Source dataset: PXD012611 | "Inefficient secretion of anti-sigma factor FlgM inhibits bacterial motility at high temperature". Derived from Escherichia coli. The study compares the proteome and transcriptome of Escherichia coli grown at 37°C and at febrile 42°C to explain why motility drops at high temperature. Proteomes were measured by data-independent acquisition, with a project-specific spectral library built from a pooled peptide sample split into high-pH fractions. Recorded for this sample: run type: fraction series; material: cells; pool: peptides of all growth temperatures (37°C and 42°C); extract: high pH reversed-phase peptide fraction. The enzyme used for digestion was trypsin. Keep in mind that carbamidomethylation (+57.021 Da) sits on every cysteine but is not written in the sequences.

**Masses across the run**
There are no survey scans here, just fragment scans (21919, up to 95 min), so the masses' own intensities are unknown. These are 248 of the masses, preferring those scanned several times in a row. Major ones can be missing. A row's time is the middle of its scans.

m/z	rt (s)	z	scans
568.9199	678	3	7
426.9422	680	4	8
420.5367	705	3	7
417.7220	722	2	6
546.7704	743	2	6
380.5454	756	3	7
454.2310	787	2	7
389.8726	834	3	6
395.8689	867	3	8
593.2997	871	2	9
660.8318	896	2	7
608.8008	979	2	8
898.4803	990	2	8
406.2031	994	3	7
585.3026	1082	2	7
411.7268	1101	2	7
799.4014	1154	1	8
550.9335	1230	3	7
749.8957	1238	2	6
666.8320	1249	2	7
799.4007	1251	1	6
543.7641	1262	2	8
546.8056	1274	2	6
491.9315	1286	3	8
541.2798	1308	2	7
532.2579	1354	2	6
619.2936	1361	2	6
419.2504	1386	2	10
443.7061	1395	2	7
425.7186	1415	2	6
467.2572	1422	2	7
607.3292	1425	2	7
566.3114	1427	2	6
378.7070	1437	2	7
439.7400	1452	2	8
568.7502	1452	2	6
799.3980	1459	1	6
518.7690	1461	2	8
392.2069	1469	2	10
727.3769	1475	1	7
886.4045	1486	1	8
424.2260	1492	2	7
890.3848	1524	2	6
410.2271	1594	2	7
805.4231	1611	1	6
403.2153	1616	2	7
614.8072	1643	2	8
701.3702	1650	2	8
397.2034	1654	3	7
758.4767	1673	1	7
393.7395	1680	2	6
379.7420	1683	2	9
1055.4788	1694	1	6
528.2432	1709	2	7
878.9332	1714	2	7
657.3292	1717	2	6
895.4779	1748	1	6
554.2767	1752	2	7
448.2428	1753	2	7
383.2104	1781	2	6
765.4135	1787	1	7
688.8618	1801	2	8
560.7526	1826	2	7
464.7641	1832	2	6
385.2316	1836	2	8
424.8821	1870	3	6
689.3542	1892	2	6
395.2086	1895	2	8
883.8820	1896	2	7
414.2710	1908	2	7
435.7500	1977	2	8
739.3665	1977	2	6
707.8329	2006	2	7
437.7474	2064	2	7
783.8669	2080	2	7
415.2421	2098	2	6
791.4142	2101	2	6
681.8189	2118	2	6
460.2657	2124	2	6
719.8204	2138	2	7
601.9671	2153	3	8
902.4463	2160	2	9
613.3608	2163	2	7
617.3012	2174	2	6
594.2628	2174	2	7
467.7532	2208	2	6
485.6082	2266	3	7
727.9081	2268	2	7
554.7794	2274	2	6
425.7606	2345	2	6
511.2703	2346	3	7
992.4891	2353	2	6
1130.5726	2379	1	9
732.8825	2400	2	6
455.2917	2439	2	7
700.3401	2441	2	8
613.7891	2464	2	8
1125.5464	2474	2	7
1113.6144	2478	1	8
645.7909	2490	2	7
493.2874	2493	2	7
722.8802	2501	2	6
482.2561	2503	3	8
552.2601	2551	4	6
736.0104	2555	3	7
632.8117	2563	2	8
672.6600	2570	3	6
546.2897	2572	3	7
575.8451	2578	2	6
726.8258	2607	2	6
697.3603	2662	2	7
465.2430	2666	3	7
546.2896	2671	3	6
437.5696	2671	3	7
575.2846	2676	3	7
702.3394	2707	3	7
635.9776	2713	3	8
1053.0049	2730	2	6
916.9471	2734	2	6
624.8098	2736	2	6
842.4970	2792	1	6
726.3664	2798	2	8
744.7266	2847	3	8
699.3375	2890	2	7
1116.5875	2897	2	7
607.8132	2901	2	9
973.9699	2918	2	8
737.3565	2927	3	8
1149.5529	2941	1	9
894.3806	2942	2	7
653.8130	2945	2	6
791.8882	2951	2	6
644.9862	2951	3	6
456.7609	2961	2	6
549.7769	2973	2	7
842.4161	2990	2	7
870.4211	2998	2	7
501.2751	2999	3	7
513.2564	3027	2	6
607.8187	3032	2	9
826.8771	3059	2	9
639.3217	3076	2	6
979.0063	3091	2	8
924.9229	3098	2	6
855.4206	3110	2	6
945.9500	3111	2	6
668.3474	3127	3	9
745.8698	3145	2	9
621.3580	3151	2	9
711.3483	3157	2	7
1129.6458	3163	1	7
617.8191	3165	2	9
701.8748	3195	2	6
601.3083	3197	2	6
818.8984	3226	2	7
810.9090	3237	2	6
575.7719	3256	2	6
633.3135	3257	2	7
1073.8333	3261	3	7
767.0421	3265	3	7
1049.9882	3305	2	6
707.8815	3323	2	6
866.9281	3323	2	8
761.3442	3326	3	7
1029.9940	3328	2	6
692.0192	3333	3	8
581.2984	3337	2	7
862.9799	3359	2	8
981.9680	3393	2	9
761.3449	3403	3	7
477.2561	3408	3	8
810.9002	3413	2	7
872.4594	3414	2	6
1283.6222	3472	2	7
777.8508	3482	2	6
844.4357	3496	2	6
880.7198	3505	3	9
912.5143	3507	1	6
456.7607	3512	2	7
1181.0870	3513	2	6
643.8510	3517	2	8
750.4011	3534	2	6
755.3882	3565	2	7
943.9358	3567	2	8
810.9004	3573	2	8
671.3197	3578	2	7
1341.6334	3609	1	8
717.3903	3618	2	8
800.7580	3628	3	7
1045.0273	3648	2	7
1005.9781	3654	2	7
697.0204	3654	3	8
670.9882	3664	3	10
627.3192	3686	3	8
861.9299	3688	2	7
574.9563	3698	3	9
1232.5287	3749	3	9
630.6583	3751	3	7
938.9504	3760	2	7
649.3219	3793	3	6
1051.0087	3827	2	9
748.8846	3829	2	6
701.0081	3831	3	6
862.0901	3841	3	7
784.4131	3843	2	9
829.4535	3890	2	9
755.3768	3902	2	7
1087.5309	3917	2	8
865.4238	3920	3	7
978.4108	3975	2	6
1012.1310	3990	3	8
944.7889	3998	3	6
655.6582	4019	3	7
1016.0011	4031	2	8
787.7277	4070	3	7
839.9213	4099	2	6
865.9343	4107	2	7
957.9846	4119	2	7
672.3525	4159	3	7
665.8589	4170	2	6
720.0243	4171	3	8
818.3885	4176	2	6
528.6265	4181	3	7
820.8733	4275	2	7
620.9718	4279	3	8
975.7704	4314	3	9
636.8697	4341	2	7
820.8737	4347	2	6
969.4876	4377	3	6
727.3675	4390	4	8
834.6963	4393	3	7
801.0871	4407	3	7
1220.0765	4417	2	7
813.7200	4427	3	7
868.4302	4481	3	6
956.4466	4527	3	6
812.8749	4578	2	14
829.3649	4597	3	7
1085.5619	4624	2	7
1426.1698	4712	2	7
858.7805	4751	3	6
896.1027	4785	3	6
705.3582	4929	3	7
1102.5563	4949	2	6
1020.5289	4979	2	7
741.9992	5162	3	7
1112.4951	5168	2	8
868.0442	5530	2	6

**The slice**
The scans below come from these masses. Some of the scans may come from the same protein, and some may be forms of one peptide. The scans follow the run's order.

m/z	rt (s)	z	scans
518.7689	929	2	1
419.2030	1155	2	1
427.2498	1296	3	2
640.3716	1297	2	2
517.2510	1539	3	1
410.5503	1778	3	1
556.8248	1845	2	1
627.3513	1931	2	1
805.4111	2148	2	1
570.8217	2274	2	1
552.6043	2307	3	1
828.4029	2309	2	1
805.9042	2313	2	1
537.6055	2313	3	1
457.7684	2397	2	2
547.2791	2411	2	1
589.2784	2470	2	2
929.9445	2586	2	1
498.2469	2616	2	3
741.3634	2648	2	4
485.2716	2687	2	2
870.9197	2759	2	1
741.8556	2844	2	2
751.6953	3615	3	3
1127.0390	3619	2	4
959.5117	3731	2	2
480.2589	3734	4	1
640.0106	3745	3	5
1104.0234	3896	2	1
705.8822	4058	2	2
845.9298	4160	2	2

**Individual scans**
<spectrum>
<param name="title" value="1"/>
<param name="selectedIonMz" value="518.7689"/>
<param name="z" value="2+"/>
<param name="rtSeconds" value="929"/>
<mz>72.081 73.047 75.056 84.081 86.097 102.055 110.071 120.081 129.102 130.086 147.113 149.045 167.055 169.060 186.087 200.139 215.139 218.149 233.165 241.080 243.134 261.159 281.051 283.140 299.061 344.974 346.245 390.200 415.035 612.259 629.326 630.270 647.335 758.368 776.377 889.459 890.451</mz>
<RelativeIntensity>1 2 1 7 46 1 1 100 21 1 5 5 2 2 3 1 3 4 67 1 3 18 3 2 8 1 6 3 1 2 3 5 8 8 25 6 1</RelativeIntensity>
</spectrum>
Top candidate: FLEEGDKAK
Estimated confidence: confident, 99%
Source protein: Translation initiation factor IF-3 (infC, P0A709)
Fragment assignments:
m/z 147.113: y_1 +K
m/z 218.149: y_2 +A
m/z 346.245: y_3 +K
m/z 647.335: y_6 +EGD
m/z 776.377: y_7 +E
m/z 889.459: y_8 +L
m/z 261.159: b_2 +FL
m/z 390.200: b_3 +E
m/z 129.102: y_1-H2O
m/z 130.086: y_1-NH3
m/z 200.139: y_2-H2O
m/z 629.326: y_6-H2O
m/z 758.368: y_7-H2O
m/z 233.165: a_2
m/z 215.139: LE-CO internal
m/z 243.134: LE internal
m/z 84.081: immonium K-NH3
m/z 86.097: immonium L/I
m/z 102.055: immonium E
m/z 120.081: immonium F

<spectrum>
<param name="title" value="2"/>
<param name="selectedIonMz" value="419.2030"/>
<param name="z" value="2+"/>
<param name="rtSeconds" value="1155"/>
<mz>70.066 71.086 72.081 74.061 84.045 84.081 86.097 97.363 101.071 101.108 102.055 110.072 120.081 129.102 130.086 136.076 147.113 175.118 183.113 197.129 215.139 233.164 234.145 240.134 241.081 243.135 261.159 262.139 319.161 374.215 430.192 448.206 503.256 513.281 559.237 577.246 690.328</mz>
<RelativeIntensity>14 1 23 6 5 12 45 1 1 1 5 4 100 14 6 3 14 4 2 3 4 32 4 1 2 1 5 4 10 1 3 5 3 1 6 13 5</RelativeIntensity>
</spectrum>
Relative to scan 1, this peptide measures about 199.13 Da lighter. The peaks in common include scan 1's b_2 and y_1. Shifted by that mass: that scan's y_6 to 448.206 (y_4 here), y_7 to 577.246 (y_5 here), y_8 to 690.328 (y_6 here).
Top candidate: FLEEGDK
Estimated confidence: confident, 99%
Source protein: Translation initiation factor IF-3 (infC, P0A709)
Fragment assignments:
m/z 147.113: y_1 +K
m/z 262.139: y_2 +D
m/z 319.161: y_3 +G
m/z 448.206: y_4 +E
m/z 577.246: y_5 +E
m/z 690.328: y_6 +L
m/z 261.159: b_2 +FL
m/z 129.102: y_1-H2O
m/z 130.086: y_1-NH3
m/z 430.192: y_4-H2O
m/z 559.237: y_5-H2O
m/z 233.164: a_2
m/z 215.139: LE-CO internal
m/z 243.135: LE internal
m/z 84.045: immonium E-H2O
m/z 84.081: immonium K-NH3
m/z 86.097: immonium L/I
m/z 101.108: immonium K
m/z 102.055: immonium E
m/z 120.081: immonium F

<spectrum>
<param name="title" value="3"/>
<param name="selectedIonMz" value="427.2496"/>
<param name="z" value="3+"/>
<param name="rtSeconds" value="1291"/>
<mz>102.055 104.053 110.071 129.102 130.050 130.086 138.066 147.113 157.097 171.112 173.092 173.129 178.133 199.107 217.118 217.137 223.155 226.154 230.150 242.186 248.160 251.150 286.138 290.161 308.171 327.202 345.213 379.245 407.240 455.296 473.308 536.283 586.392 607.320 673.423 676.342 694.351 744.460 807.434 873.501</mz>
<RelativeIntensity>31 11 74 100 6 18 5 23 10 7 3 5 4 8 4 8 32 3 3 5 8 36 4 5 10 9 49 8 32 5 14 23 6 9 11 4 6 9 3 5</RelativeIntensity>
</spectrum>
Top candidate: HLGVEASLKPTK
Estimated confidence: confident, 99%
Source protein: L-cystine-binding protein TcyJ (tcyJ, P0AEM9)
Fragment assignments:
m/z 147.113: y_1 +K
m/z 248.160: y_2 +T
m/z 345.213: y_3 +P
m/z 473.308: y_4 +K
m/z 586.392: y_5 +L
m/z 673.423: y_6 +S
m/z 744.460: y_7 +A
m/z 873.501: y_8 +E
m/z 251.150: b_2 +HL
m/z 308.171: b_3 +G
m/z 407.240: b_4 +V
m/z 536.283: b_5 +E
m/z 607.320: b_6 +A
m/z 694.351: b_7 +S
m/z 807.434: b_8 +L
m/z 129.102: y_1-H2O
m/z 130.086: y_1-NH3
m/z 230.150: y_2-H2O
m/z 327.202: y_3-H2O
m/z 455.296: y_4-H2O
m/z 290.161: b_3-H2O
m/z 676.342: b_7-H2O
m/z 223.155: a_2
m/z 379.245: a_4
m/z 157.097: GV internal
m/z 171.112: LG internal
m/z 199.107: PT internal
m/z 226.154: KP internal
m/z 242.186: LK internal
m/z 286.138: GVE internal
m/z 102.055: immonium E
m/z 110.071: immonium H

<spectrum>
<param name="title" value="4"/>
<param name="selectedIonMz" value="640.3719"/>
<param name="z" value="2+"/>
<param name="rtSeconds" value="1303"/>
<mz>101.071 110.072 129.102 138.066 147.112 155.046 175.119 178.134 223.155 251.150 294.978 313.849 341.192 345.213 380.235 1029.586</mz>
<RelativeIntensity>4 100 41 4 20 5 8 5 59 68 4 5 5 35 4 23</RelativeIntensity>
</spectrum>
The same neutral mass as scan 3, in a different charge state and at about the same time. The peaks in common include that scan's b_2, y_1 and y_3.
Top candidate: HLGVEASLKPTK
Estimated confidence: fairly confident, 90%
Source protein: L-cystine-binding protein TcyJ (tcyJ, P0AEM9)
Fragment assignments:
m/z 147.112: y_1 +K
m/z 345.213: y_3 +PT
m/z 1029.586: y_10
m/z 251.150: b_2 +HL
m/z 129.102: y_1-H2O
m/z 223.155: a_2
m/z 110.072: immonium H

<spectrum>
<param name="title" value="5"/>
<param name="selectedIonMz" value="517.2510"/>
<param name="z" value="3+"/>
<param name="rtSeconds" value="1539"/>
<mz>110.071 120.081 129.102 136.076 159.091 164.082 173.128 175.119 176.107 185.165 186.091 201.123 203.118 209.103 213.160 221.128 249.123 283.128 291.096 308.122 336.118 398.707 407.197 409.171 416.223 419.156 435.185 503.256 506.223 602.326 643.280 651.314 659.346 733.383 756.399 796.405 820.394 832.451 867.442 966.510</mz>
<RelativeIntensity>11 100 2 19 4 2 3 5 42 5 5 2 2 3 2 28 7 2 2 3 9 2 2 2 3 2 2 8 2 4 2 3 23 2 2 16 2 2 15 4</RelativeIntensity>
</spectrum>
Top candidate: no peptide assigned

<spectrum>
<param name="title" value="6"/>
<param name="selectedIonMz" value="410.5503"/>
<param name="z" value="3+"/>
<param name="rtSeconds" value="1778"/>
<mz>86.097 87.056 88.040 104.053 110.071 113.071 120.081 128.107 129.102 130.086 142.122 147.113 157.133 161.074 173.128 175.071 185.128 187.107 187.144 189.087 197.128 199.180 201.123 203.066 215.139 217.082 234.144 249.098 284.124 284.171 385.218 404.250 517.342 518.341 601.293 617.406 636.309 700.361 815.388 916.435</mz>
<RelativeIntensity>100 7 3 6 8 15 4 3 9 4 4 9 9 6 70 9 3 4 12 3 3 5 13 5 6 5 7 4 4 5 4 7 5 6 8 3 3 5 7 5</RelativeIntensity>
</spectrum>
Top candidate: SLITDVSETHK
Estimated confidence: confident, 99%
Source protein: Ribonuclease D (rnd, P09155)
Fragment assignments:
m/z 147.113: y_1 +K
m/z 284.171: y_2 +H
m/z 385.218: y_3 +T
m/z 601.293: y_5 +SE
m/z 700.361: y_6 +V
m/z 815.388: y_7 +D
m/z 916.435: y_8 +T
m/z 201.123: b_2 +SL
m/z 129.102: y_1-H2O
m/z 130.086: y_1-NH3
m/z 173.128: a_2
m/z 187.107: VS internal
m/z 187.144: IT-CO internal
m/z 189.087: TD-CO internal
m/z 197.128: IT-H2O internal
m/z 215.139: IT internal
m/z 217.082: TD internal
m/z 86.097: immonium L/I
m/z 88.040: immonium D
m/z 110.071: immonium H

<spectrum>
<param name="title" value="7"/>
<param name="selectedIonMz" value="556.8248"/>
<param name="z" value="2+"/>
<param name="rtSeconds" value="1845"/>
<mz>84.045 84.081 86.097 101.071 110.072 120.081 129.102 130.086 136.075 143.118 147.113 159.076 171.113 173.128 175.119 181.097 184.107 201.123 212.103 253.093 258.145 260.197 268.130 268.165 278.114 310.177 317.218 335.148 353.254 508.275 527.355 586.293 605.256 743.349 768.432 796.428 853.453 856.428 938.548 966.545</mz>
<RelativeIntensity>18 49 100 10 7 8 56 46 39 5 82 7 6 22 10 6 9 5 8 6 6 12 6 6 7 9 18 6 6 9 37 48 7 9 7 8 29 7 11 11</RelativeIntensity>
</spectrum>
Top candidate: SLNRDPLGLK
Estimated confidence: confident, 99%
Source protein: NADPH-dependent 7-cyano-7-deazaguanine reductase (queF, Q8X6S9)
Fragment assignments:
m/z 147.113: y_1 +K
m/z 260.197: y_2 +L
m/z 317.218: y_3 +G
m/z 527.355: y_5 +PL
m/z 201.123: b_2 +SL
m/z 586.293: b_5 +NRD
m/z 796.428: b_7 +PL
m/z 853.453: b_8 +G
m/z 966.545: b_9 +L
m/z 129.102: y_1-H2O
m/z 130.086: y_1-NH3
m/z 173.128: a_2
m/z 768.432: a_7
m/z 143.118: LG-CO internal
m/z 171.113: LG internal
m/z 268.165: PLG internal
m/z 84.081: immonium K-NH3
m/z 86.097: immonium L/I

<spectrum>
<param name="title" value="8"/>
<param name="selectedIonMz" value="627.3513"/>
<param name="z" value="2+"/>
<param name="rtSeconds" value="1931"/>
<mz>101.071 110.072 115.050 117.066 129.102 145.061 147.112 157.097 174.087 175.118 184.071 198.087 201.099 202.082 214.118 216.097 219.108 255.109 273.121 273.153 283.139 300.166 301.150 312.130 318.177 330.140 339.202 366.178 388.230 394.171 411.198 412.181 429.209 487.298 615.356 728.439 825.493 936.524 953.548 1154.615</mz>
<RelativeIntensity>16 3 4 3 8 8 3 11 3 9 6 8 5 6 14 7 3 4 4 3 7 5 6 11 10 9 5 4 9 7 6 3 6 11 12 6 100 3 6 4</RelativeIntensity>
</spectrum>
Top candidate: VGGSQPLQVNVR
Estimated confidence: confident, 99%
Source protein: Psp operon transcriptional activator (pspF, P37344)
Fragment assignments:
m/z 175.118: y_1 +R
m/z 388.230: y_3 +NV
m/z 487.298: y_4 +V
m/z 615.356: y_5 +Q
m/z 728.439: y_6 +L
m/z 825.493: y_7 +P
m/z 953.548: y_8 +Q
m/z 1154.615: y_11 +GGS
m/z 157.097: b_2 +VG
m/z 214.118: b_3 +G
m/z 301.150: b_4 +S
m/z 429.209: b_5 +Q
m/z 936.524: y_8-NH3
m/z 283.139: b_4-H2O
m/z 411.198: b_5-H2O
m/z 412.181: b_5-NH3
m/z 129.102: a_2
m/z 273.153: a_4
m/z 115.050: GG internal
m/z 117.066: GS-CO internal
m/z 145.061: GS internal
m/z 184.071: GGS-H2O internal
m/z 198.087: SQ-H2O internal
m/z 202.082: GGS internal
m/z 216.097: SQ internal
m/z 255.109: GSQ-H2O internal
m/z 273.121: GSQ internal
m/z 330.140: GGSQ internal
m/z 339.202: QPL internal
m/z 101.071: immonium Q

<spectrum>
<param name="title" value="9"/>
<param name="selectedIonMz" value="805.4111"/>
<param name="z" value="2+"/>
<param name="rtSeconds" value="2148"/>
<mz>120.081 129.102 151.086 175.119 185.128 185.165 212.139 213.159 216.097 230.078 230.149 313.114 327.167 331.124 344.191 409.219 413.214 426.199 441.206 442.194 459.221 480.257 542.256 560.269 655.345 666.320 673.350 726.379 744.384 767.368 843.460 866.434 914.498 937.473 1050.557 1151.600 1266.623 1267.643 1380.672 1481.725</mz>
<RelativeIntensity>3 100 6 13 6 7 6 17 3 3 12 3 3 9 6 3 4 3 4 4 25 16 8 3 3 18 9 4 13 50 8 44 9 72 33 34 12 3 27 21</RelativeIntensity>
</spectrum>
Top candidate: KTNDTLAVTGEAFSR
Estimated confidence: confident, 99%
Source protein: L-cystine-binding protein TcyJ (tcyJ, P0AEM9)
Fragment assignments:
m/z 175.119: y_1 +R
m/z 409.219: y_3 +FS
m/z 480.257: y_4 +A
m/z 666.320: y_6 +GE
m/z 767.368: y_7 +T
m/z 866.434: y_8 +V
m/z 937.473: y_9 +A
m/z 1050.557: y_10 +L
m/z 1151.600: y_11 +T
m/z 1266.623: y_12 +D
m/z 1380.672: y_13 +N
m/z 1481.725: y_14 +T
m/z 230.149: b_2 +KT
m/z 344.191: b_3 +N
m/z 459.221: b_4 +D
m/z 560.269: b_5 +T
m/z 673.350: b_6 +L
m/z 744.384: b_7 +A
m/z 843.460: b_8 +V
m/z 212.139: b_2-H2O
m/z 327.167: b_3-NH3
m/z 441.206: b_4-H2O
m/z 442.194: b_4-NH3
m/z 542.256: b_5-H2O
m/z 655.345: b_6-H2O
m/z 726.379: b_7-H2O
m/z 185.128: LA internal
m/z 216.097: TN internal
m/z 230.078: ND internal
m/z 313.114: TND-H2O internal
m/z 331.124: TND internal
m/z 120.081: immonium F

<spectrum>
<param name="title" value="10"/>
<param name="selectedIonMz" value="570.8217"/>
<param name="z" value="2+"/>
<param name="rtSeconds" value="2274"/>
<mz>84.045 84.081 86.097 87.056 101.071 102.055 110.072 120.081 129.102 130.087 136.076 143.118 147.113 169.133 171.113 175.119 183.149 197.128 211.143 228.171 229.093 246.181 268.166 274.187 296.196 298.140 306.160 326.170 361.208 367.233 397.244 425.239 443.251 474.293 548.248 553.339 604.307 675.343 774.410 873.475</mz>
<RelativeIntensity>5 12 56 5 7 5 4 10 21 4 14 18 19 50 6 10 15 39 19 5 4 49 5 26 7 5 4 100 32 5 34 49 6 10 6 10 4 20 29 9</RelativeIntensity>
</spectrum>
Top candidate: GLPVVATNDVR
Estimated confidence: confident, 99%
Source protein: DNA polymerase III subunit alpha (dnaE, Q8X8X5)
Fragment assignments:
m/z 175.119: y_1 +R
m/z 274.187: y_2 +V
m/z 604.307: y_5 +TND
m/z 675.343: y_6 +A
m/z 774.410: y_7 +V
m/z 873.475: y_8 +V
m/z 171.113: b_2 +GL
m/z 268.166: b_3 +P
m/z 367.233: b_4 +V
m/z 143.118: a_2
m/z 296.196: PVV internal
m/z 86.097: immonium L/I
m/z 87.056: immonium N

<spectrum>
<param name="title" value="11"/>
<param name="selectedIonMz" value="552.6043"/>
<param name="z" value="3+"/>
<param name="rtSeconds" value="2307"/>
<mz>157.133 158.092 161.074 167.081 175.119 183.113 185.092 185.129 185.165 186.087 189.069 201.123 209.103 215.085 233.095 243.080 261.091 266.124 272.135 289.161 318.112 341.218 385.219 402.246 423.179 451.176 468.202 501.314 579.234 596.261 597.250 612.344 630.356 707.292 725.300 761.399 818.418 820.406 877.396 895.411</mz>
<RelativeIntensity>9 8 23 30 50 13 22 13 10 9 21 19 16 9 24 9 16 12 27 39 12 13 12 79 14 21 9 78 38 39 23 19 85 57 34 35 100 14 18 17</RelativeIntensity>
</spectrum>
Top candidate: EMAHQQIGMEVLNR
Estimated confidence: confident, 99%
Source protein: Translation initiation factor IF-3 (infC, P0A709)
Fragment assignments:
m/z 175.119: y_1 +R
m/z 289.161: y_2 +N
m/z 402.246: y_3 +L
m/z 501.314: y_4 +V
m/z 630.356: y_5 +E
m/z 761.399: y_6 +M
m/z 818.418: y_7 +G
m/z 261.091: b_2 +EM
m/z 597.250: b_5 +AHQ
m/z 725.300: b_6 +Q
m/z 895.411: b_8 +IG
m/z 158.092: y_1-NH3
m/z 272.135: y_2-NH3
m/z 385.219: y_3-NH3
m/z 612.344: y_5-H2O
m/z 243.080: b_2-H2O
m/z 451.176: b_4-H2O
m/z 579.234: b_5-H2O
m/z 707.292: b_6-H2O
m/z 877.396: b_8-H2O
m/z 233.095: a_2
m/z 161.074: GM-CO internal
m/z 189.069: GM internal
m/z 209.103: AH internal
m/z 266.124: HQ internal
m/z 318.112: GME internal
m/z 468.202: MAHQ internal

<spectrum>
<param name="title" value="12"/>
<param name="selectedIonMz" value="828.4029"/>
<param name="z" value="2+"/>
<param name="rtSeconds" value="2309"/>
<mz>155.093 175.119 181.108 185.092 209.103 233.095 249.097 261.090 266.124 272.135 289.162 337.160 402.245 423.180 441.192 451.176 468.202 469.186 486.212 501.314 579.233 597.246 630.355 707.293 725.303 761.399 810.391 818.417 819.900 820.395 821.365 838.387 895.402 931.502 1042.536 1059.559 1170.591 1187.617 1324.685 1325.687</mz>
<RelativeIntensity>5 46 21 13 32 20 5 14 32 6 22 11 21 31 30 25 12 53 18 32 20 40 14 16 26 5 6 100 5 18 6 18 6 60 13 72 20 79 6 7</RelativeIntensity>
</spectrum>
The same neutral mass as scan 11, at another charge and at about the same time. The peaks in common include scan 11's b_8, y_1, y_2, y_3, y_4, y_5, y_6 and y_7.
Top candidate: EMAHQQIGMEVLNR
Estimated confidence: confident, 99%
Source protein: Translation initiation factor IF-3 (infC, P0A709)
Fragment assignments:
m/z 175.119: y_1 +R
m/z 289.162: y_2 +N
m/z 402.245: y_3 +L
m/z 501.314: y_4 +V
m/z 630.355: y_5 +E
m/z 761.399: y_6 +M
m/z 818.417: y_7 +G
m/z 931.502: y_8 +I
m/z 1059.559: y_9 +Q
m/z 1187.617: y_10 +Q
m/z 1324.685: y_11 +H
m/z 261.090: b_2 +EM
m/z 469.186: b_4 +AH
m/z 597.246: b_5 +Q
m/z 725.303: b_6 +Q
m/z 838.387: b_7 +I
m/z 895.402: b_8 +G
m/z 272.135: y_2-NH3
m/z 1042.536: y_9-NH3
m/z 1170.591: y_10-NH3
m/z 451.176: b_4-H2O
m/z 579.233: b_5-H2O
m/z 707.293: b_6-H2O
m/z 821.365: b_7-NH3
m/z 233.095: a_2
m/z 441.192: a_4
m/z 810.391: a_7
m/z 181.108: AH-CO internal
m/z 209.103: AH internal
m/z 266.124: HQ internal
m/z 337.160: AHQ internal
m/z 468.202: MAHQ internal
m/z 1325.687: y_11 isotope

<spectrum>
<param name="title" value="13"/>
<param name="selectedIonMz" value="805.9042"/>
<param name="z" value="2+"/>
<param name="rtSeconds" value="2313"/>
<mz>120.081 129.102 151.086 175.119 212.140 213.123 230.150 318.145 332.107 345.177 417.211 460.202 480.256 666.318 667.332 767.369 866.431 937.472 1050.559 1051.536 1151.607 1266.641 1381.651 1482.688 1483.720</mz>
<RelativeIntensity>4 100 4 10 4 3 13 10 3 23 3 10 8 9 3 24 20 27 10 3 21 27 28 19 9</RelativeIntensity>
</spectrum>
Relative to scan 9, this peptide measures about 0.99 Da heavier. Shared peaks include scan 9's y_4, y_6, y_7, y_8, y_9, y_10, y_11 and y_12. Shifted by that mass: that scan's b_3 to 345.177, b_4 to 460.202, y_13 to 1381.651, y_14 to 1482.688.
Top candidate: KTN[+0.9840]DTLAVTGEAFSR
Estimated confidence: confident, 99%
Source protein: L-cystine-binding protein TcyJ (tcyJ, P0AEM9)
Fragment assignments:
m/z 175.119: y_1 +R
m/z 480.256: y_4 +AFS
m/z 666.318: y_6 +GE
m/z 767.369: y_7 +T
m/z 866.431: y_8 +V
m/z 937.472: y_9 +A
m/z 1050.559: y_10 +L
m/z 1151.607: y_11 +T
m/z 1266.641: y_12 +D
m/z 1381.651: y_13 +N[+0.9840]
m/z 1482.688: y_14 +T
m/z 230.150: b_2 +KT
m/z 345.177: b_3 +N[+0.9840]
m/z 460.202: b_4 +D
m/z 212.140: b_2-H2O
m/z 213.123: b_2-NH3
m/z 332.107: TN[+0.9840]D internal
m/z 120.081: immonium F

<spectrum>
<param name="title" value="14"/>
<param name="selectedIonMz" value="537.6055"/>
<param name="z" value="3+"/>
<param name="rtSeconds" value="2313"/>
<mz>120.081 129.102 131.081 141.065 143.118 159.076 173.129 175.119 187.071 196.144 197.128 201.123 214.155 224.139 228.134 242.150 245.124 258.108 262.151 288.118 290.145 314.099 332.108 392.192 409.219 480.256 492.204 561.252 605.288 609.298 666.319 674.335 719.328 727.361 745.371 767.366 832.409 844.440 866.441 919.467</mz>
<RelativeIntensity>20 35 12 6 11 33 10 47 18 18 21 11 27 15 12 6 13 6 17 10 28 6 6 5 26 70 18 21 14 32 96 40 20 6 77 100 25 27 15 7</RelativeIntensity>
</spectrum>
The same neutral mass as scan 13, at another charge and at about the same time. Shared peaks include scan 13's y_1, y_4, y_6, y_7 and y_8.
Top candidate: KTN[+0.9840]DTLAVTGEAFSR
Estimated confidence: fairly confident, 95%
Source protein: L-cystine-binding protein TcyJ (tcyJ, P0AEM9)
Fragment assignments:
m/z 175.119: y_1 +R
m/z 262.151: y_2 +S
m/z 409.219: y_3 +F
m/z 480.256: y_4 +A
m/z 609.298: y_5 +E
m/z 666.319: y_6 +G
m/z 767.366: y_7 +T
m/z 866.441: y_8 +V
m/z 561.252: b_5
m/z 674.335: b_6 +L
m/z 745.371: b_7 +A
m/z 844.440: b_8 +V
m/z 245.124: y_2-NH3
m/z 392.192: y_3-NH3
m/z 919.467: y_9-H2O
m/z 727.361: b_7-H2O
m/z 131.081: TG-CO internal
m/z 141.065: TG-H2O internal
m/z 159.076: TG internal
m/z 173.129: VT-CO internal
m/z 187.071: GE internal
m/z 201.123: VT internal
m/z 258.108: GEA internal
m/z 288.118: TGE internal
m/z 314.099: TN[+0.9840]D-H2O internal
m/z 332.108: TN[+0.9840]D internal
m/z 120.081: immonium F

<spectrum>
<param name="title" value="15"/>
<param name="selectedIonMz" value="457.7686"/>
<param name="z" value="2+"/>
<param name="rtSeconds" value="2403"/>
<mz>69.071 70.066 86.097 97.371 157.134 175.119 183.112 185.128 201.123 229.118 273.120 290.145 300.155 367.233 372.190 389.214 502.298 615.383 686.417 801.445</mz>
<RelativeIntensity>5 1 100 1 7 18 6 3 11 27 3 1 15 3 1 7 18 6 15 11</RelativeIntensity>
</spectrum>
Top candidate: IDAILVDR
Estimated confidence: confident, 99%
Source protein: L-cystine-binding protein TcyJ (tcyJ, P0AEM9)
Fragment assignments:
m/z 175.119: y_1 +R
m/z 290.145: y_2 +D
m/z 389.214: y_3 +V
m/z 502.298: y_4 +L
m/z 615.383: y_5 +I
m/z 686.417: y_6 +A
m/z 801.445: y_7 +D
m/z 229.118: b_2 +ID
m/z 300.155: b_3 +A
m/z 273.120: y_2-NH3
m/z 372.190: y_3-NH3
m/z 201.123: a_2
m/z 157.134: AI-CO internal
m/z 185.128: AI internal
m/z 86.097: immonium L/I

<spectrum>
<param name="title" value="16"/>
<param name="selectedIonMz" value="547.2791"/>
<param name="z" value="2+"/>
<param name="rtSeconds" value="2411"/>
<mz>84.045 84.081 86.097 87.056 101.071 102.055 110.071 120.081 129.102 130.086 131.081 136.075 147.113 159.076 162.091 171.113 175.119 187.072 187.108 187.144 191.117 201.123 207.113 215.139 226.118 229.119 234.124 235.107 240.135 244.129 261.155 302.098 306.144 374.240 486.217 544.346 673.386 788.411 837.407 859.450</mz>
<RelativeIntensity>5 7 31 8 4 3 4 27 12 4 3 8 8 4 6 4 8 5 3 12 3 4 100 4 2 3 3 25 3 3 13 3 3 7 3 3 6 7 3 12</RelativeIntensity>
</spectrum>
Top candidate: SFADEGLLNK
Estimated confidence: confident, 99%
Source protein: L-cystine-binding protein TcyJ (tcyJ, P0AEM9)
Fragment assignments:
m/z 147.113: y_1 +K
m/z 261.155: y_2 +N
m/z 374.240: y_3 +L
m/z 544.346: y_5 +GL
m/z 673.386: y_6 +E
m/z 788.411: y_7 +D
m/z 859.450: y_8 +A
m/z 235.107: b_2 +SF
m/z 306.144: b_3 +A
m/z 129.102: y_1-H2O
m/z 130.086: y_1-NH3
m/z 244.129: y_2-NH3
m/z 207.113: a_2
m/z 159.076: AD-CO internal
m/z 171.113: GL internal
m/z 187.072: AD internal
m/z 302.098: DEG internal
m/z 84.045: immonium E-H2O
m/z 84.081: immonium K-NH3
m/z 86.097: immonium L/I
m/z 87.056: immonium N
m/z 102.055: immonium E
m/z 120.081: immonium F

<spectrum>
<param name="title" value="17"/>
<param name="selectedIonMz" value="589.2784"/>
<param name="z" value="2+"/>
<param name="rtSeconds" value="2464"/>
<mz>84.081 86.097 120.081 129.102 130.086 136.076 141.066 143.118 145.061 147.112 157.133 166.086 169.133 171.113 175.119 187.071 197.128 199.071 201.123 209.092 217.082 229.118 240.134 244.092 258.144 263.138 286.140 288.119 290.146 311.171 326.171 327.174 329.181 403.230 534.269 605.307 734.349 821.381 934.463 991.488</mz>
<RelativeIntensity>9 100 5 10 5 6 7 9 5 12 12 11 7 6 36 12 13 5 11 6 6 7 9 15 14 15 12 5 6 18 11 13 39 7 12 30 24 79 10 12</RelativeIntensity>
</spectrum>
Top candidate: AN[+0.9840]GLSEAMLDR
Estimated confidence: confident, 98%
Source protein: Gamma-glutamyl phosphate reductase (proA, Q8X7N4)
Fragment assignments:
m/z 175.119: y_1 +R
m/z 290.146: y_2 +D
m/z 403.230: y_3 +L
m/z 534.269: y_4 +M
m/z 605.307: y_5 +A
m/z 734.349: y_6 +E
m/z 821.381: y_7 +S
m/z 934.463: y_8 +L
m/z 991.488: y_9 +G
m/z 187.071: b_2 +AN[+0.9840]
m/z 244.092: b_3 +G
m/z 143.118: GL-CO internal
m/z 171.113: GL internal
m/z 199.071: SE-H2O internal
m/z 201.123: LS internal
m/z 217.082: SE internal
m/z 229.118: LD internal
m/z 240.134: GLS-H2O internal
m/z 258.144: GLS internal
m/z 286.140: N[+0.9840]GL internal
m/z 288.119: SEA internal
m/z 86.097: immonium L/I

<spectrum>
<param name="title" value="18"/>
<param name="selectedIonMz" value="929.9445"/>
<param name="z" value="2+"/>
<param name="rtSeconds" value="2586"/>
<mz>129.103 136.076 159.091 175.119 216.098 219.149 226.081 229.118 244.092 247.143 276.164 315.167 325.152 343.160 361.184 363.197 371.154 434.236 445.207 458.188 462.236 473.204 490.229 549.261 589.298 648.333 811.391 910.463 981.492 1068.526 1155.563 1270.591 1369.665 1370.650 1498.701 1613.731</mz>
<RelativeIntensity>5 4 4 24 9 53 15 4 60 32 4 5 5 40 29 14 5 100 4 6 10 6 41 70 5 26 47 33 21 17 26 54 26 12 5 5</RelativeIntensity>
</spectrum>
Top candidate: FVNEVDSSAVYVN[+0.9840]ASTR
Estimated confidence: confident, 99%
Source protein: Gamma-glutamyl phosphate reductase (proA, Q8X7N4)
Fragment assignments:
m/z 175.119: y_1 +R
m/z 276.164: y_2 +T
m/z 363.197: y_3 +S
m/z 434.236: y_4 +A
m/z 549.261: y_5 +N[+0.9840]
m/z 648.333: y_6 +V
m/z 811.391: y_7 +Y
m/z 910.463: y_8 +V
m/z 981.492: y_9 +A
m/z 1068.526: y_10 +S
m/z 1155.563: y_11 +S
m/z 1270.591: y_12 +D
m/z 1369.665: y_13 +V
m/z 1498.701: y_14 +E
m/z 247.143: b_2 +FV
m/z 361.184: b_3 +N
m/z 490.229: b_4 +E
m/z 589.298: b_5 +V
m/z 473.204: b_4-NH3
m/z 219.149: a_2
m/z 462.236: a_4
m/z 216.098: NE-CO internal
m/z 226.081: NE-H2O internal
m/z 229.118: EV internal
m/z 244.092: NE internal
m/z 325.152: VNE-H2O internal
m/z 343.160: VNE internal
m/z 458.188: NEVD internal
m/z 136.076: immonium Y

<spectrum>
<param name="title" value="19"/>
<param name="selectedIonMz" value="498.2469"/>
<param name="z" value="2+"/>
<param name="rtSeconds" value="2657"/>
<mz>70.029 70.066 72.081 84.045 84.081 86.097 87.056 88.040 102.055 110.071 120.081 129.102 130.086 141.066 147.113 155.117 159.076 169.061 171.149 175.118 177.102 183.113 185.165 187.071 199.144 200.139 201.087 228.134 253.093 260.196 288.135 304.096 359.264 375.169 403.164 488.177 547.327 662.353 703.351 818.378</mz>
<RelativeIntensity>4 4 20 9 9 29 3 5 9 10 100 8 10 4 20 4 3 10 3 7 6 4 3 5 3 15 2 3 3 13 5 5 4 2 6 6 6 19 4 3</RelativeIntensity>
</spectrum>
Top candidate: no confident match

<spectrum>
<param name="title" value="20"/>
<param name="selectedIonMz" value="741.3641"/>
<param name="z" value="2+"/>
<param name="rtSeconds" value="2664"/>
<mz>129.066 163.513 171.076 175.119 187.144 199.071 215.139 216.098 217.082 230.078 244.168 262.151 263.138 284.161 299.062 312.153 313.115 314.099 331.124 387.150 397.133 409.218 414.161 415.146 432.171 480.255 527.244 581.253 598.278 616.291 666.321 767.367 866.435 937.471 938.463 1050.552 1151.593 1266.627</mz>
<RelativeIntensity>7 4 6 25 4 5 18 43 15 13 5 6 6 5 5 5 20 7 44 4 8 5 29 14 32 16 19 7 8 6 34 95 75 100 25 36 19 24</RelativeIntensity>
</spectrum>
Relative to scan 9, the neutral mass is about 128.09 Da lighter. Recurring here: scan 9's y_4, y_6, y_7, y_8, y_9, y_10, y_11 and y_12. Shifted by that mass: that scan's b_3 to 216.098 (b_2 here), b_4 to 331.124 (b_3 here), b_5 to 432.171 (b_4 here), b_7 to 616.291 (b_6 here).
Top candidate: TNDTLAVTGEAFSR
Estimated confidence: confident, 99%
Source protein: L-cystine-binding protein TcyJ (tcyJ, P0AEM9)
Fragment assignments:
m/z 175.119: y_1 +R
m/z 262.151: y_2 +S
m/z 409.218: y_3 +F
m/z 480.255: y_4 +A
m/z 666.321: y_6 +GE
m/z 767.367: y_7 +T
m/z 866.435: y_8 +V
m/z 937.471: y_9 +A
m/z 1050.552: y_10 +L
m/z 1151.593: y_11 +T
m/z 1266.627: y_12 +D
m/z 216.098: b_2 +TN
m/z 331.124: b_3 +D
m/z 432.171: b_4 +T
m/z 616.291: b_6 +LA
m/z 199.071: b_2-NH3
m/z 313.115: b_3-H2O
m/z 314.099: b_3-NH3
m/z 414.161: b_4-H2O
m/z 415.146: b_4-NH3
m/z 527.244: b_5-H2O
m/z 598.278: b_6-H2O
m/z 187.144: TL-CO internal
m/z 215.139: TL internal
m/z 217.082: DT internal
m/z 230.078: ND internal

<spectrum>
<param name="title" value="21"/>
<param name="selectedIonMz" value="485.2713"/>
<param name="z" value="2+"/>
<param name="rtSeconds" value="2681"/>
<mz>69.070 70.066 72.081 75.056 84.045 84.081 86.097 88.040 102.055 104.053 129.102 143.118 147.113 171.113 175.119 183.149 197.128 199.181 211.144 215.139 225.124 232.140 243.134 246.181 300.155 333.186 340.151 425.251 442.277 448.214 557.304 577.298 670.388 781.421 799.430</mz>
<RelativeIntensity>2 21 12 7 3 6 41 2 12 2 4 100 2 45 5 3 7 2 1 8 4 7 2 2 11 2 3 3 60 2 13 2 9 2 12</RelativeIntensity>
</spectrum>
Top candidate: GIEIDPIGR
Estimated confidence: confident, 99%
Source protein: HTH-type transcriptional regulatory protein TyrR (tyrR, P07604)
Fragment assignments:
m/z 175.119: y_1 +R
m/z 232.140: y_2 +G
m/z 442.277: y_4 +PI
m/z 557.304: y_5 +D
m/z 670.388: y_6 +I
m/z 799.430: y_7 +E
m/z 171.113: b_2 +GI
m/z 300.155: b_3 +E
m/z 425.251: y_4-NH3
m/z 781.421: y_7-H2O
m/z 143.118: a_2
m/z 183.149: PI-CO internal
m/z 211.144: PI internal
m/z 215.139: IE-CO internal
m/z 225.124: IE-H2O internal
m/z 243.134: IE internal
m/z 70.066: immonium P
m/z 84.045: immonium E-H2O
m/z 86.097: immonium L/I
m/z 88.040: immonium D
m/z 102.055: immonium E

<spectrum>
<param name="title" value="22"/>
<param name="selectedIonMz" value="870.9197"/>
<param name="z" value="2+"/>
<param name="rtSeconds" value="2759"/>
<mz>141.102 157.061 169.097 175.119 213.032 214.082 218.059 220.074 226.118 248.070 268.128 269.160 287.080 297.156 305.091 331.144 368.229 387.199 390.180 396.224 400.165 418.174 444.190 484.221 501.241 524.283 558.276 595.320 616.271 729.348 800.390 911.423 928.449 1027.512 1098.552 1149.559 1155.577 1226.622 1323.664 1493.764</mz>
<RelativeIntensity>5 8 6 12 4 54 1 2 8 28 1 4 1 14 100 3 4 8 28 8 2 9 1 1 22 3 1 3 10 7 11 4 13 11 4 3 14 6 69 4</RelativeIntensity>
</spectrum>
Top candidate: SCGLPAGAVQAIDNPDR
Estimated confidence: confident, 99%
Source protein: Gamma-glutamyl phosphate reductase (proA, Q8X7N4)
Fragment assignments:
m/z 175.119: y_1 +R
m/z 387.199: y_3 +PD
m/z 501.241: y_4 +N
m/z 616.271: y_5 +D
m/z 729.348: y_6 +I
m/z 800.390: y_7 +A
m/z 928.449: y_8 +Q
m/z 1027.512: y_9 +V
m/z 1098.552: y_10 +A
m/z 1155.577: y_11 +G
m/z 1226.622: y_12 +A
m/z 1323.664: y_13 +P
m/z 1493.764: y_15 +GL
m/z 248.070: b_2 +SC
m/z 305.091: b_3 +G
m/z 418.174: b_4 +L
m/z 911.423: y_8-NH3
m/z 287.080: b_3-H2O
m/z 400.165: b_4-H2O
m/z 220.074: a_2
m/z 390.180: a_4
m/z 141.102: PA-CO internal
m/z 169.097: PA internal
m/z 218.059: CG internal
m/z 226.118: PAG internal
m/z 297.156: PAGA internal
m/z 331.144: CGL internal
m/z 396.224: PAGAV internal
m/z 524.283: PAGAVQ internal

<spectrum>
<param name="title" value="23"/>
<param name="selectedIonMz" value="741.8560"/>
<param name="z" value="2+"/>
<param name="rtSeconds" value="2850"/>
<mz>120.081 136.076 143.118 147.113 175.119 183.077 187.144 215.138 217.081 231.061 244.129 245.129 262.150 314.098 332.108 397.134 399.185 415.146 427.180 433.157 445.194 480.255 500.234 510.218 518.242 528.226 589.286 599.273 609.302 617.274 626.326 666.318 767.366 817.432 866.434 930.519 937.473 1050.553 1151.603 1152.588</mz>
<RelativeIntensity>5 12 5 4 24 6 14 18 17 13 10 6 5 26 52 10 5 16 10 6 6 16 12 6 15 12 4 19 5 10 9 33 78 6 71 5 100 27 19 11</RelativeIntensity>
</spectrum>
Against scan 20, this peptide measures about 0.98 Da heavier. Shared peaks include that scan's y_2, y_4, y_6, y_7, y_8, y_9, y_10 and y_11. Shifted by that mass: that scan's b_2 to 217.081, b_3 to 332.108, b_4 to 433.157, b_6 to 617.274.
Top candidate: TN[+0.9840]DTLAVTGEAFSR
Estimated confidence: confident, 98%
Source protein: L-cystine-binding protein TcyJ (tcyJ, P0AEM9)
Fragment assignments:
m/z 175.119: y_1 +R
m/z 262.150: y_2 +S
m/z 480.255: y_4 +AF
m/z 609.302: y_5 +E
m/z 666.318: y_6 +G
m/z 767.366: y_7 +T
m/z 866.434: y_8 +V
m/z 937.473: y_9 +A
m/z 1050.553: y_10 +L
m/z 1151.603: y_11 +T
m/z 217.081: b_2 +TN[+0.9840]
m/z 332.108: b_3 +D
m/z 433.157: b_4 +T
m/z 617.274: b_6 +LA
m/z 314.098: b_3-H2O
m/z 415.146: b_4-H2O
m/z 528.226: b_5-H2O
m/z 187.144: TL-CO internal
m/z 215.138: TL internal
m/z 231.061: N[+0.9840]D internal
m/z 445.194: N[+0.9840]DTL internal
m/z 120.081: immonium F

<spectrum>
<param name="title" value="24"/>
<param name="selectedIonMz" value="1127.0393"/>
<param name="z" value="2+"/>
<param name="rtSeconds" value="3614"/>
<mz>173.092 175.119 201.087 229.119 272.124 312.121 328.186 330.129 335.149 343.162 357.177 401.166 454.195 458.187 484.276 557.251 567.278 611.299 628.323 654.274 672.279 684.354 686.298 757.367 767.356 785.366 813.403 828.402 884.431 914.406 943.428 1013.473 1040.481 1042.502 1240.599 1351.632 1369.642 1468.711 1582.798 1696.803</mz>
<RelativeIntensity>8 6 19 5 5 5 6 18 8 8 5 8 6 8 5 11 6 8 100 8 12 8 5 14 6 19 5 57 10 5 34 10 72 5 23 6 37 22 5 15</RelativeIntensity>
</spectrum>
Top candidate: AEEAGVDLVEISPN[+0.9840]AEPPVCR
Estimated confidence: confident, 99%
Source protein: Translation initiation factor IF-3 (infC, P0A709)
Fragment assignments:
m/z 175.119: y_1 +R
m/z 335.149: y_2 +C
m/z 628.323: y_5 +PPV
m/z 757.367: y_6 +E
m/z 828.402: y_7 +A
m/z 943.428: y_8 +N[+0.9840]
m/z 1040.481: y_9 +P
m/z 1240.599: y_11 +IS
m/z 1369.642: y_12 +E
m/z 1468.711: y_13 +V
m/z 1696.803: y_15 +DL
m/z 201.087: b_2 +AE
m/z 330.129: b_3 +E
m/z 401.166: b_4 +A
m/z 458.187: b_5 +G
m/z 557.251: b_6 +V
m/z 672.279: b_7 +D
m/z 785.366: b_8 +L
m/z 884.431: b_9 +V
m/z 1013.473: b_10 +E
m/z 611.299: y_5-NH3
m/z 1351.632: y_12-H2O
m/z 312.121: b_3-H2O
m/z 654.274: b_7-H2O
m/z 767.356: b_8-H2O
m/z 173.092: a_2
m/z 229.119: DL internal
m/z 272.124: GVD internal
m/z 328.186: VDL internal
m/z 343.162: AGVD internal
m/z 357.177: EAGV internal

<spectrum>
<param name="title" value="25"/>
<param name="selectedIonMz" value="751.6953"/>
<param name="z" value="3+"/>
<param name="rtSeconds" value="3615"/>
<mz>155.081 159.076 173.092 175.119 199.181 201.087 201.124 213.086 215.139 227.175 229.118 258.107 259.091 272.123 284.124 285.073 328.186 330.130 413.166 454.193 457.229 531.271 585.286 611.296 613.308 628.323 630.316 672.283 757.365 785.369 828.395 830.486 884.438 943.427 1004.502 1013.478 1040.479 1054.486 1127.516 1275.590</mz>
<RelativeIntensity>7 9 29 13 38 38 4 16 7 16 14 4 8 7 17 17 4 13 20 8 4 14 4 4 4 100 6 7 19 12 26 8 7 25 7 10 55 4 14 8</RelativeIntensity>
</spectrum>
Same neutral mass as scan 24, in a different charge state and at about the same time. Shared peaks include scan 24's b_9, b_10, y_1, y_5, y_6, y_7, y_8 and y_9.
Top candidate: AEEAGVDLVEISPN[+0.9840]AEPPVCR
Estimated confidence: confident, 99%
Source protein: Translation initiation factor IF-3 (infC, P0A709)
Fragment assignments:
m/z 175.119: y_1 +R
m/z 531.271: y_4 +PVC
m/z 628.323: y_5 +P
m/z 757.365: y_6 +E
m/z 828.395: y_7 +A
m/z 943.427: y_8 +N[+0.9840]
m/z 1040.479: y_9 +P
m/z 1127.516: y_10 +S
m/z 201.087: b_2 +AE
m/z 330.130: b_3 +E
m/z 672.283: b_7
m/z 785.369: b_8 +L
m/z 884.438: b_9 +V
m/z 1013.478: b_10 +E
m/z 611.296: y_5-NH3
m/z 173.092: a_2
m/z 201.124: IS internal
m/z 213.086: PN[+0.9840] internal
m/z 229.118: DL internal
m/z 258.107: EAG internal
m/z 259.091: EE internal
m/z 272.123: GVD internal
m/z 284.124: PN[+0.9840]A internal
m/z 328.186: VDL internal
m/z 413.166: PN[+0.9840]AE internal
m/z 457.229: DLVE internal

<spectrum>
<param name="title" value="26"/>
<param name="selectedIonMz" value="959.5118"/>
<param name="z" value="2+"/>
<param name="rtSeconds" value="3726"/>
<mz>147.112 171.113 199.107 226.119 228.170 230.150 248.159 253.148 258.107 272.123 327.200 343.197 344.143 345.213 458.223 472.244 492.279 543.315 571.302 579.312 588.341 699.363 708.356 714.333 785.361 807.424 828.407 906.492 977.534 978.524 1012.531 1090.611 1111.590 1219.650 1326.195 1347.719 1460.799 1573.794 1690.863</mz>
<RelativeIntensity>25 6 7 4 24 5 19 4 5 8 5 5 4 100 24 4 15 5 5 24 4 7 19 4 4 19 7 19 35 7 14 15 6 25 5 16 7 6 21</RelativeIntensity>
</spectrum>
Top candidate: VKDDLQELAVVESFPTK
Estimated confidence: confident, 99%
Source protein: Translation initiation factor IF-3 (infC, P0A709)
Fragment assignments:
m/z 147.112: y_1 +K
m/z 248.159: y_2 +T
m/z 345.213: y_3 +P
m/z 492.279: y_4 +F
m/z 579.312: y_5 +S
m/z 708.356: y_6 +E
m/z 807.424: y_7 +V
m/z 906.492: y_8 +V
m/z 977.534: y_9 +A
m/z 1090.611: y_10 +L
m/z 1219.650: y_11 +E
m/z 1347.719: y_12 +Q
m/z 1460.799: y_13 +L
m/z 1690.863: y_15 +DD
m/z 228.170: b_2 +VK
m/z 343.197: b_3 +D
m/z 458.223: b_4 +D
m/z 571.302: b_5 +L
m/z 699.363: b_6 +Q
m/z 828.407: b_7 +E
m/z 1012.531: b_9 +LA
m/z 1111.590: b_10 +V
m/z 1573.794: b_14
m/z 230.150: y_2-H2O
m/z 327.200: y_3-H2O
m/z 543.315: a_5
m/z 171.113: AV internal
m/z 199.107: PT internal
m/z 258.107: QE internal
m/z 344.143: DDL internal

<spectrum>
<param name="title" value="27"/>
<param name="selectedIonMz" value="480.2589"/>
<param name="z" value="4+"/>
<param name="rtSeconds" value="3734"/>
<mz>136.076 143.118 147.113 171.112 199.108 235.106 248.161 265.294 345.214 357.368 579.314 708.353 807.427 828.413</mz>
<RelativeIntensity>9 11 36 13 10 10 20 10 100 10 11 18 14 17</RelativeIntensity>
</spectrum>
Same neutral mass as scan 26, in a different charge state and at about the same time. Recurring here: scan 26's b_7, y_1, y_2, y_3, y_5, y_6 and y_7.
Top candidate: VKDDLQELAVVESFPTK
Estimated confidence: fairly confident, 90%
Source protein: Translation initiation factor IF-3 (infC, P0A709)
Fragment assignments:
m/z 147.113: y_1 +K
m/z 248.161: y_2 +T
m/z 345.214: y_3 +P
m/z 579.314: y_5 +SF
m/z 708.353: y_6 +E
m/z 807.427: y_7 +V
m/z 828.413: b_7
m/z 143.118: AV-CO internal
m/z 171.112: AV internal
m/z 199.108: PT internal
m/z 235.106: SF internal

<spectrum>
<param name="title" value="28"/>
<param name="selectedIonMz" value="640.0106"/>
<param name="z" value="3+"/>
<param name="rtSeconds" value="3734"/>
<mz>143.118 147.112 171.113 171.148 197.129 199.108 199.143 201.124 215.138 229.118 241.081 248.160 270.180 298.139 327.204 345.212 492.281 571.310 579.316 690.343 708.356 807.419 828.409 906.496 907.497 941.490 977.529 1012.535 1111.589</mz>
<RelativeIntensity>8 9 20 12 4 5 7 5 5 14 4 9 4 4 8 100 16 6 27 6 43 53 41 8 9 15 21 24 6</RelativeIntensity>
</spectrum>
Same neutral mass as scan 26, at another charge and at about the same time. The peaks in common include scan 26's y_2, y_3, y_4, y_5, y_6, y_7, y_8 and y_9.
Top candidate: VKDDLQELAVVESFPTK
Estimated confidence: confident, 99%
Source protein: Translation initiation factor IF-3 (infC, P0A709)
Fragment assignments:
m/z 147.112: y_1 +K
m/z 248.160: y_2 +T
m/z 345.212: y_3 +P
m/z 492.281: y_4 +F
m/z 579.316: y_5 +S
m/z 708.356: y_6 +E
m/z 807.419: y_7 +V
m/z 906.496: y_8 +V
m/z 977.529: y_9 +A
m/z 571.310: b_5
m/z 828.409: b_7 +QE
m/z 941.490: b_8 +L
m/z 1012.535: b_9 +A
m/z 1111.589: b_10 +V
m/z 327.204: y_3-H2O
m/z 690.343: y_6-H2O
m/z 143.118: AV-CO internal
m/z 171.113: AV internal
m/z 171.148: VV-CO internal
m/z 199.108: PT internal
m/z 199.143: VV internal
m/z 201.124: DL-CO internal
m/z 229.118: DL internal
m/z 270.180: AVV internal
m/z 907.497: y_8 isotope

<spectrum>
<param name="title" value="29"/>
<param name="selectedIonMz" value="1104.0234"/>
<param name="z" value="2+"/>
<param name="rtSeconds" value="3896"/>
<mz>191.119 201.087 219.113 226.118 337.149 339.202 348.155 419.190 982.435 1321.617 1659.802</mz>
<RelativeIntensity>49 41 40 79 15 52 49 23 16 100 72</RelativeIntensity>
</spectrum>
Top candidate: AFEAEPQLPEIYEADEEVK
Estimated confidence: fairly confident, 90%
Source protein: DNA polymerase III subunit alpha (dnaE, Q8X8X5)
Fragment assignments:
m/z 982.435: y_8
m/z 1321.617: y_11 +PEI
m/z 1659.802: y_14 +PQL
m/z 219.113: b_2 +AF
m/z 348.155: b_3 +E
m/z 419.190: b_4 +A
m/z 191.119: a_2
m/z 201.087: EA internal
m/z 226.118: PQ internal
m/z 339.202: PQL internal

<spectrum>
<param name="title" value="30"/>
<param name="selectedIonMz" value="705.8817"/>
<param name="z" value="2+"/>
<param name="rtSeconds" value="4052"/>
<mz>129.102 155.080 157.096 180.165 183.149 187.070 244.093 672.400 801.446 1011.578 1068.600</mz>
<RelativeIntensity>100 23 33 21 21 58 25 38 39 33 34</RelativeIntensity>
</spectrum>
Top candidate: GVGEGPIEAIIEAR
Estimated confidence: fairly confident, 90%
Source protein: DNA polymerase III subunit alpha (dnaE, Q8X8X5)
Fragment assignments:
m/z 672.400: y_6
m/z 801.446: y_7 +E
m/z 1011.578: y_9 +PI
m/z 1068.600: y_10 +G
m/z 157.096: b_2 +GV
m/z 129.102: a_2
m/z 155.080: GP internal
m/z 187.070: GE internal
m/z 244.093: GEG internal

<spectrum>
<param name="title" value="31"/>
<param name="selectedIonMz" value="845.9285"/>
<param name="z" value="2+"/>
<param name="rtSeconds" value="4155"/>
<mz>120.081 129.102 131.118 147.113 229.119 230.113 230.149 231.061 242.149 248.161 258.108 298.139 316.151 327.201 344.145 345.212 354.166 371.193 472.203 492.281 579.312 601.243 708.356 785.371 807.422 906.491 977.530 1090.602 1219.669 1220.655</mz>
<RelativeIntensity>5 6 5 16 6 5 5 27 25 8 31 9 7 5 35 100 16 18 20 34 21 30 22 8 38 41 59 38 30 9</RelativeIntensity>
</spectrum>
Relative to scan 27, this peptide measures about 227.16 Da lighter. Recurring here: scan 27's y_1, y_2, y_3, y_5, y_6 and y_7. Shifted by that mass: that scan's b_7 to 601.243 (b_5 here).
Top candidate: DDLQELAVVESFPTK
Estimated confidence: confident, 99%
Source protein: Translation initiation factor IF-3 (infC, P0A709)
Fragment assignments:
m/z 147.113: y_1 +K
m/z 248.161: y_2 +T
m/z 345.212: y_3 +P
m/z 492.281: y_4 +F
m/z 579.312: y_5 +S
m/z 708.356: y_6 +E
m/z 807.422: y_7 +V
m/z 906.491: y_8 +V
m/z 977.530: y_9 +A
m/z 231.061: b_2 +DD
m/z 344.145: b_3 +L
m/z 472.203: b_4 +Q
m/z 601.243: b_5 +E
m/z 785.371: b_7 +LA
m/z 129.102: y_1-H2O
m/z 230.149: y_2-H2O
m/z 327.201: y_3-H2O
m/z 316.151: a_3
m/z 229.119: DL internal
m/z 230.113: QE-CO internal
m/z 242.149: LQ internal
m/z 258.108: QE internal
m/z 371.193: LQE internal
m/z 120.081: immonium F

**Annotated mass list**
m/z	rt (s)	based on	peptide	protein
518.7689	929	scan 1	FLEEGDKAK	infC
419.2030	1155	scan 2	FLEEGDK	infC
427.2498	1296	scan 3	HLGVEASLKPTK	tcyJ
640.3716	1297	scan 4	HLGVEASLKPTK	tcyJ
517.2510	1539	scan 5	no label	-
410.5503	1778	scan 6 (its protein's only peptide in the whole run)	SLITDVSETHK	rnd (rests on one peptide)
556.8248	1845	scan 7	SLNRDPLGLK	queF
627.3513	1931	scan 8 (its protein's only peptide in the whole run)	VGGSQPLQVNVR	pspF (rests on one peptide)
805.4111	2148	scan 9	KTNDTLAVTGEAFSR	tcyJ
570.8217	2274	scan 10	GLPVVATNDVR	dnaE
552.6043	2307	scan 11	EMAHQQIGMEVLNR	infC
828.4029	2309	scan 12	EMAHQQIGMEVLNR	infC
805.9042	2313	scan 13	KTN[+0.9840]DTLAVTGEAFSR	tcyJ
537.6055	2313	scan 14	KTN[+0.9840]DTLAVTGEAFSR	tcyJ
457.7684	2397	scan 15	IDAILVDR	tcyJ
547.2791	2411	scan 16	SFADEGLLNK	tcyJ
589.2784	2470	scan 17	AN[+0.9840]GLSEAMLDR	proA
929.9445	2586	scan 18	FVNEVDSSAVYVN[+0.9840]ASTR	proA
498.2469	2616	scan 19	no label	-
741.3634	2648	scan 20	TNDTLAVTGEAFSR	tcyJ
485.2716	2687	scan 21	GIEIDPIGR	tyrR
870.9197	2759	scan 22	SCGLPAGAVQAIDNPDR	proA
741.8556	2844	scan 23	TN[+0.9840]DTLAVTGEAFSR	tcyJ
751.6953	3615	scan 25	AEEAGVDLVEISPN[+0.9840]AEPPVCR	infC
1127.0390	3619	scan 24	AEEAGVDLVEISPN[+0.9840]AEPPVCR	infC
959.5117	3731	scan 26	VKDDLQELAVVESFPTK	infC
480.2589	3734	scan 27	VKDDLQELAVVESFPTK	infC
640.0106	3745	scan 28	VKDDLQELAVVESFPTK	infC
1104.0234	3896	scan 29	AFEAEPQLPEIYEADEEVK	dnaE
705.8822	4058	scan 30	GVGEGPIEAIIEAR	dnaE
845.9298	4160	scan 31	DDLQELAVVESFPTK	infC

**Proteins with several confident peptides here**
- Scans 1, 2, 11, 12, 24, 25, 26, 27, 28 and 31: 6 peptides of Translation initiation factor IF-3 (infC, P0A709). These scans cover residues 46-66, 117-125 and 134-164 of its 180 residues.
- Scans 3, 4, 9, 13, 14, 15, 16, 20 and 23: 5 peptides of L-cystine-binding protein TcyJ (tcyJ, P0AEM9). These scans cover residues 27-36, 77-88, 191-198 and 207-221 of its 266 residues.
- Scans 10, 29 and 30: 3 peptides of DNA polymerase III subunit alpha (dnaE, Q8X8X5). These scans cover residues 193-203, 474-492 and 840-853 of its 1160 residues.
- Scans 17, 18 and 22: 3 peptides of Gamma-glutamyl phosphate reductase (proA, Q8X7N4). These scans cover residues 55-65, 165-181 and 355-371 of its 417 residues.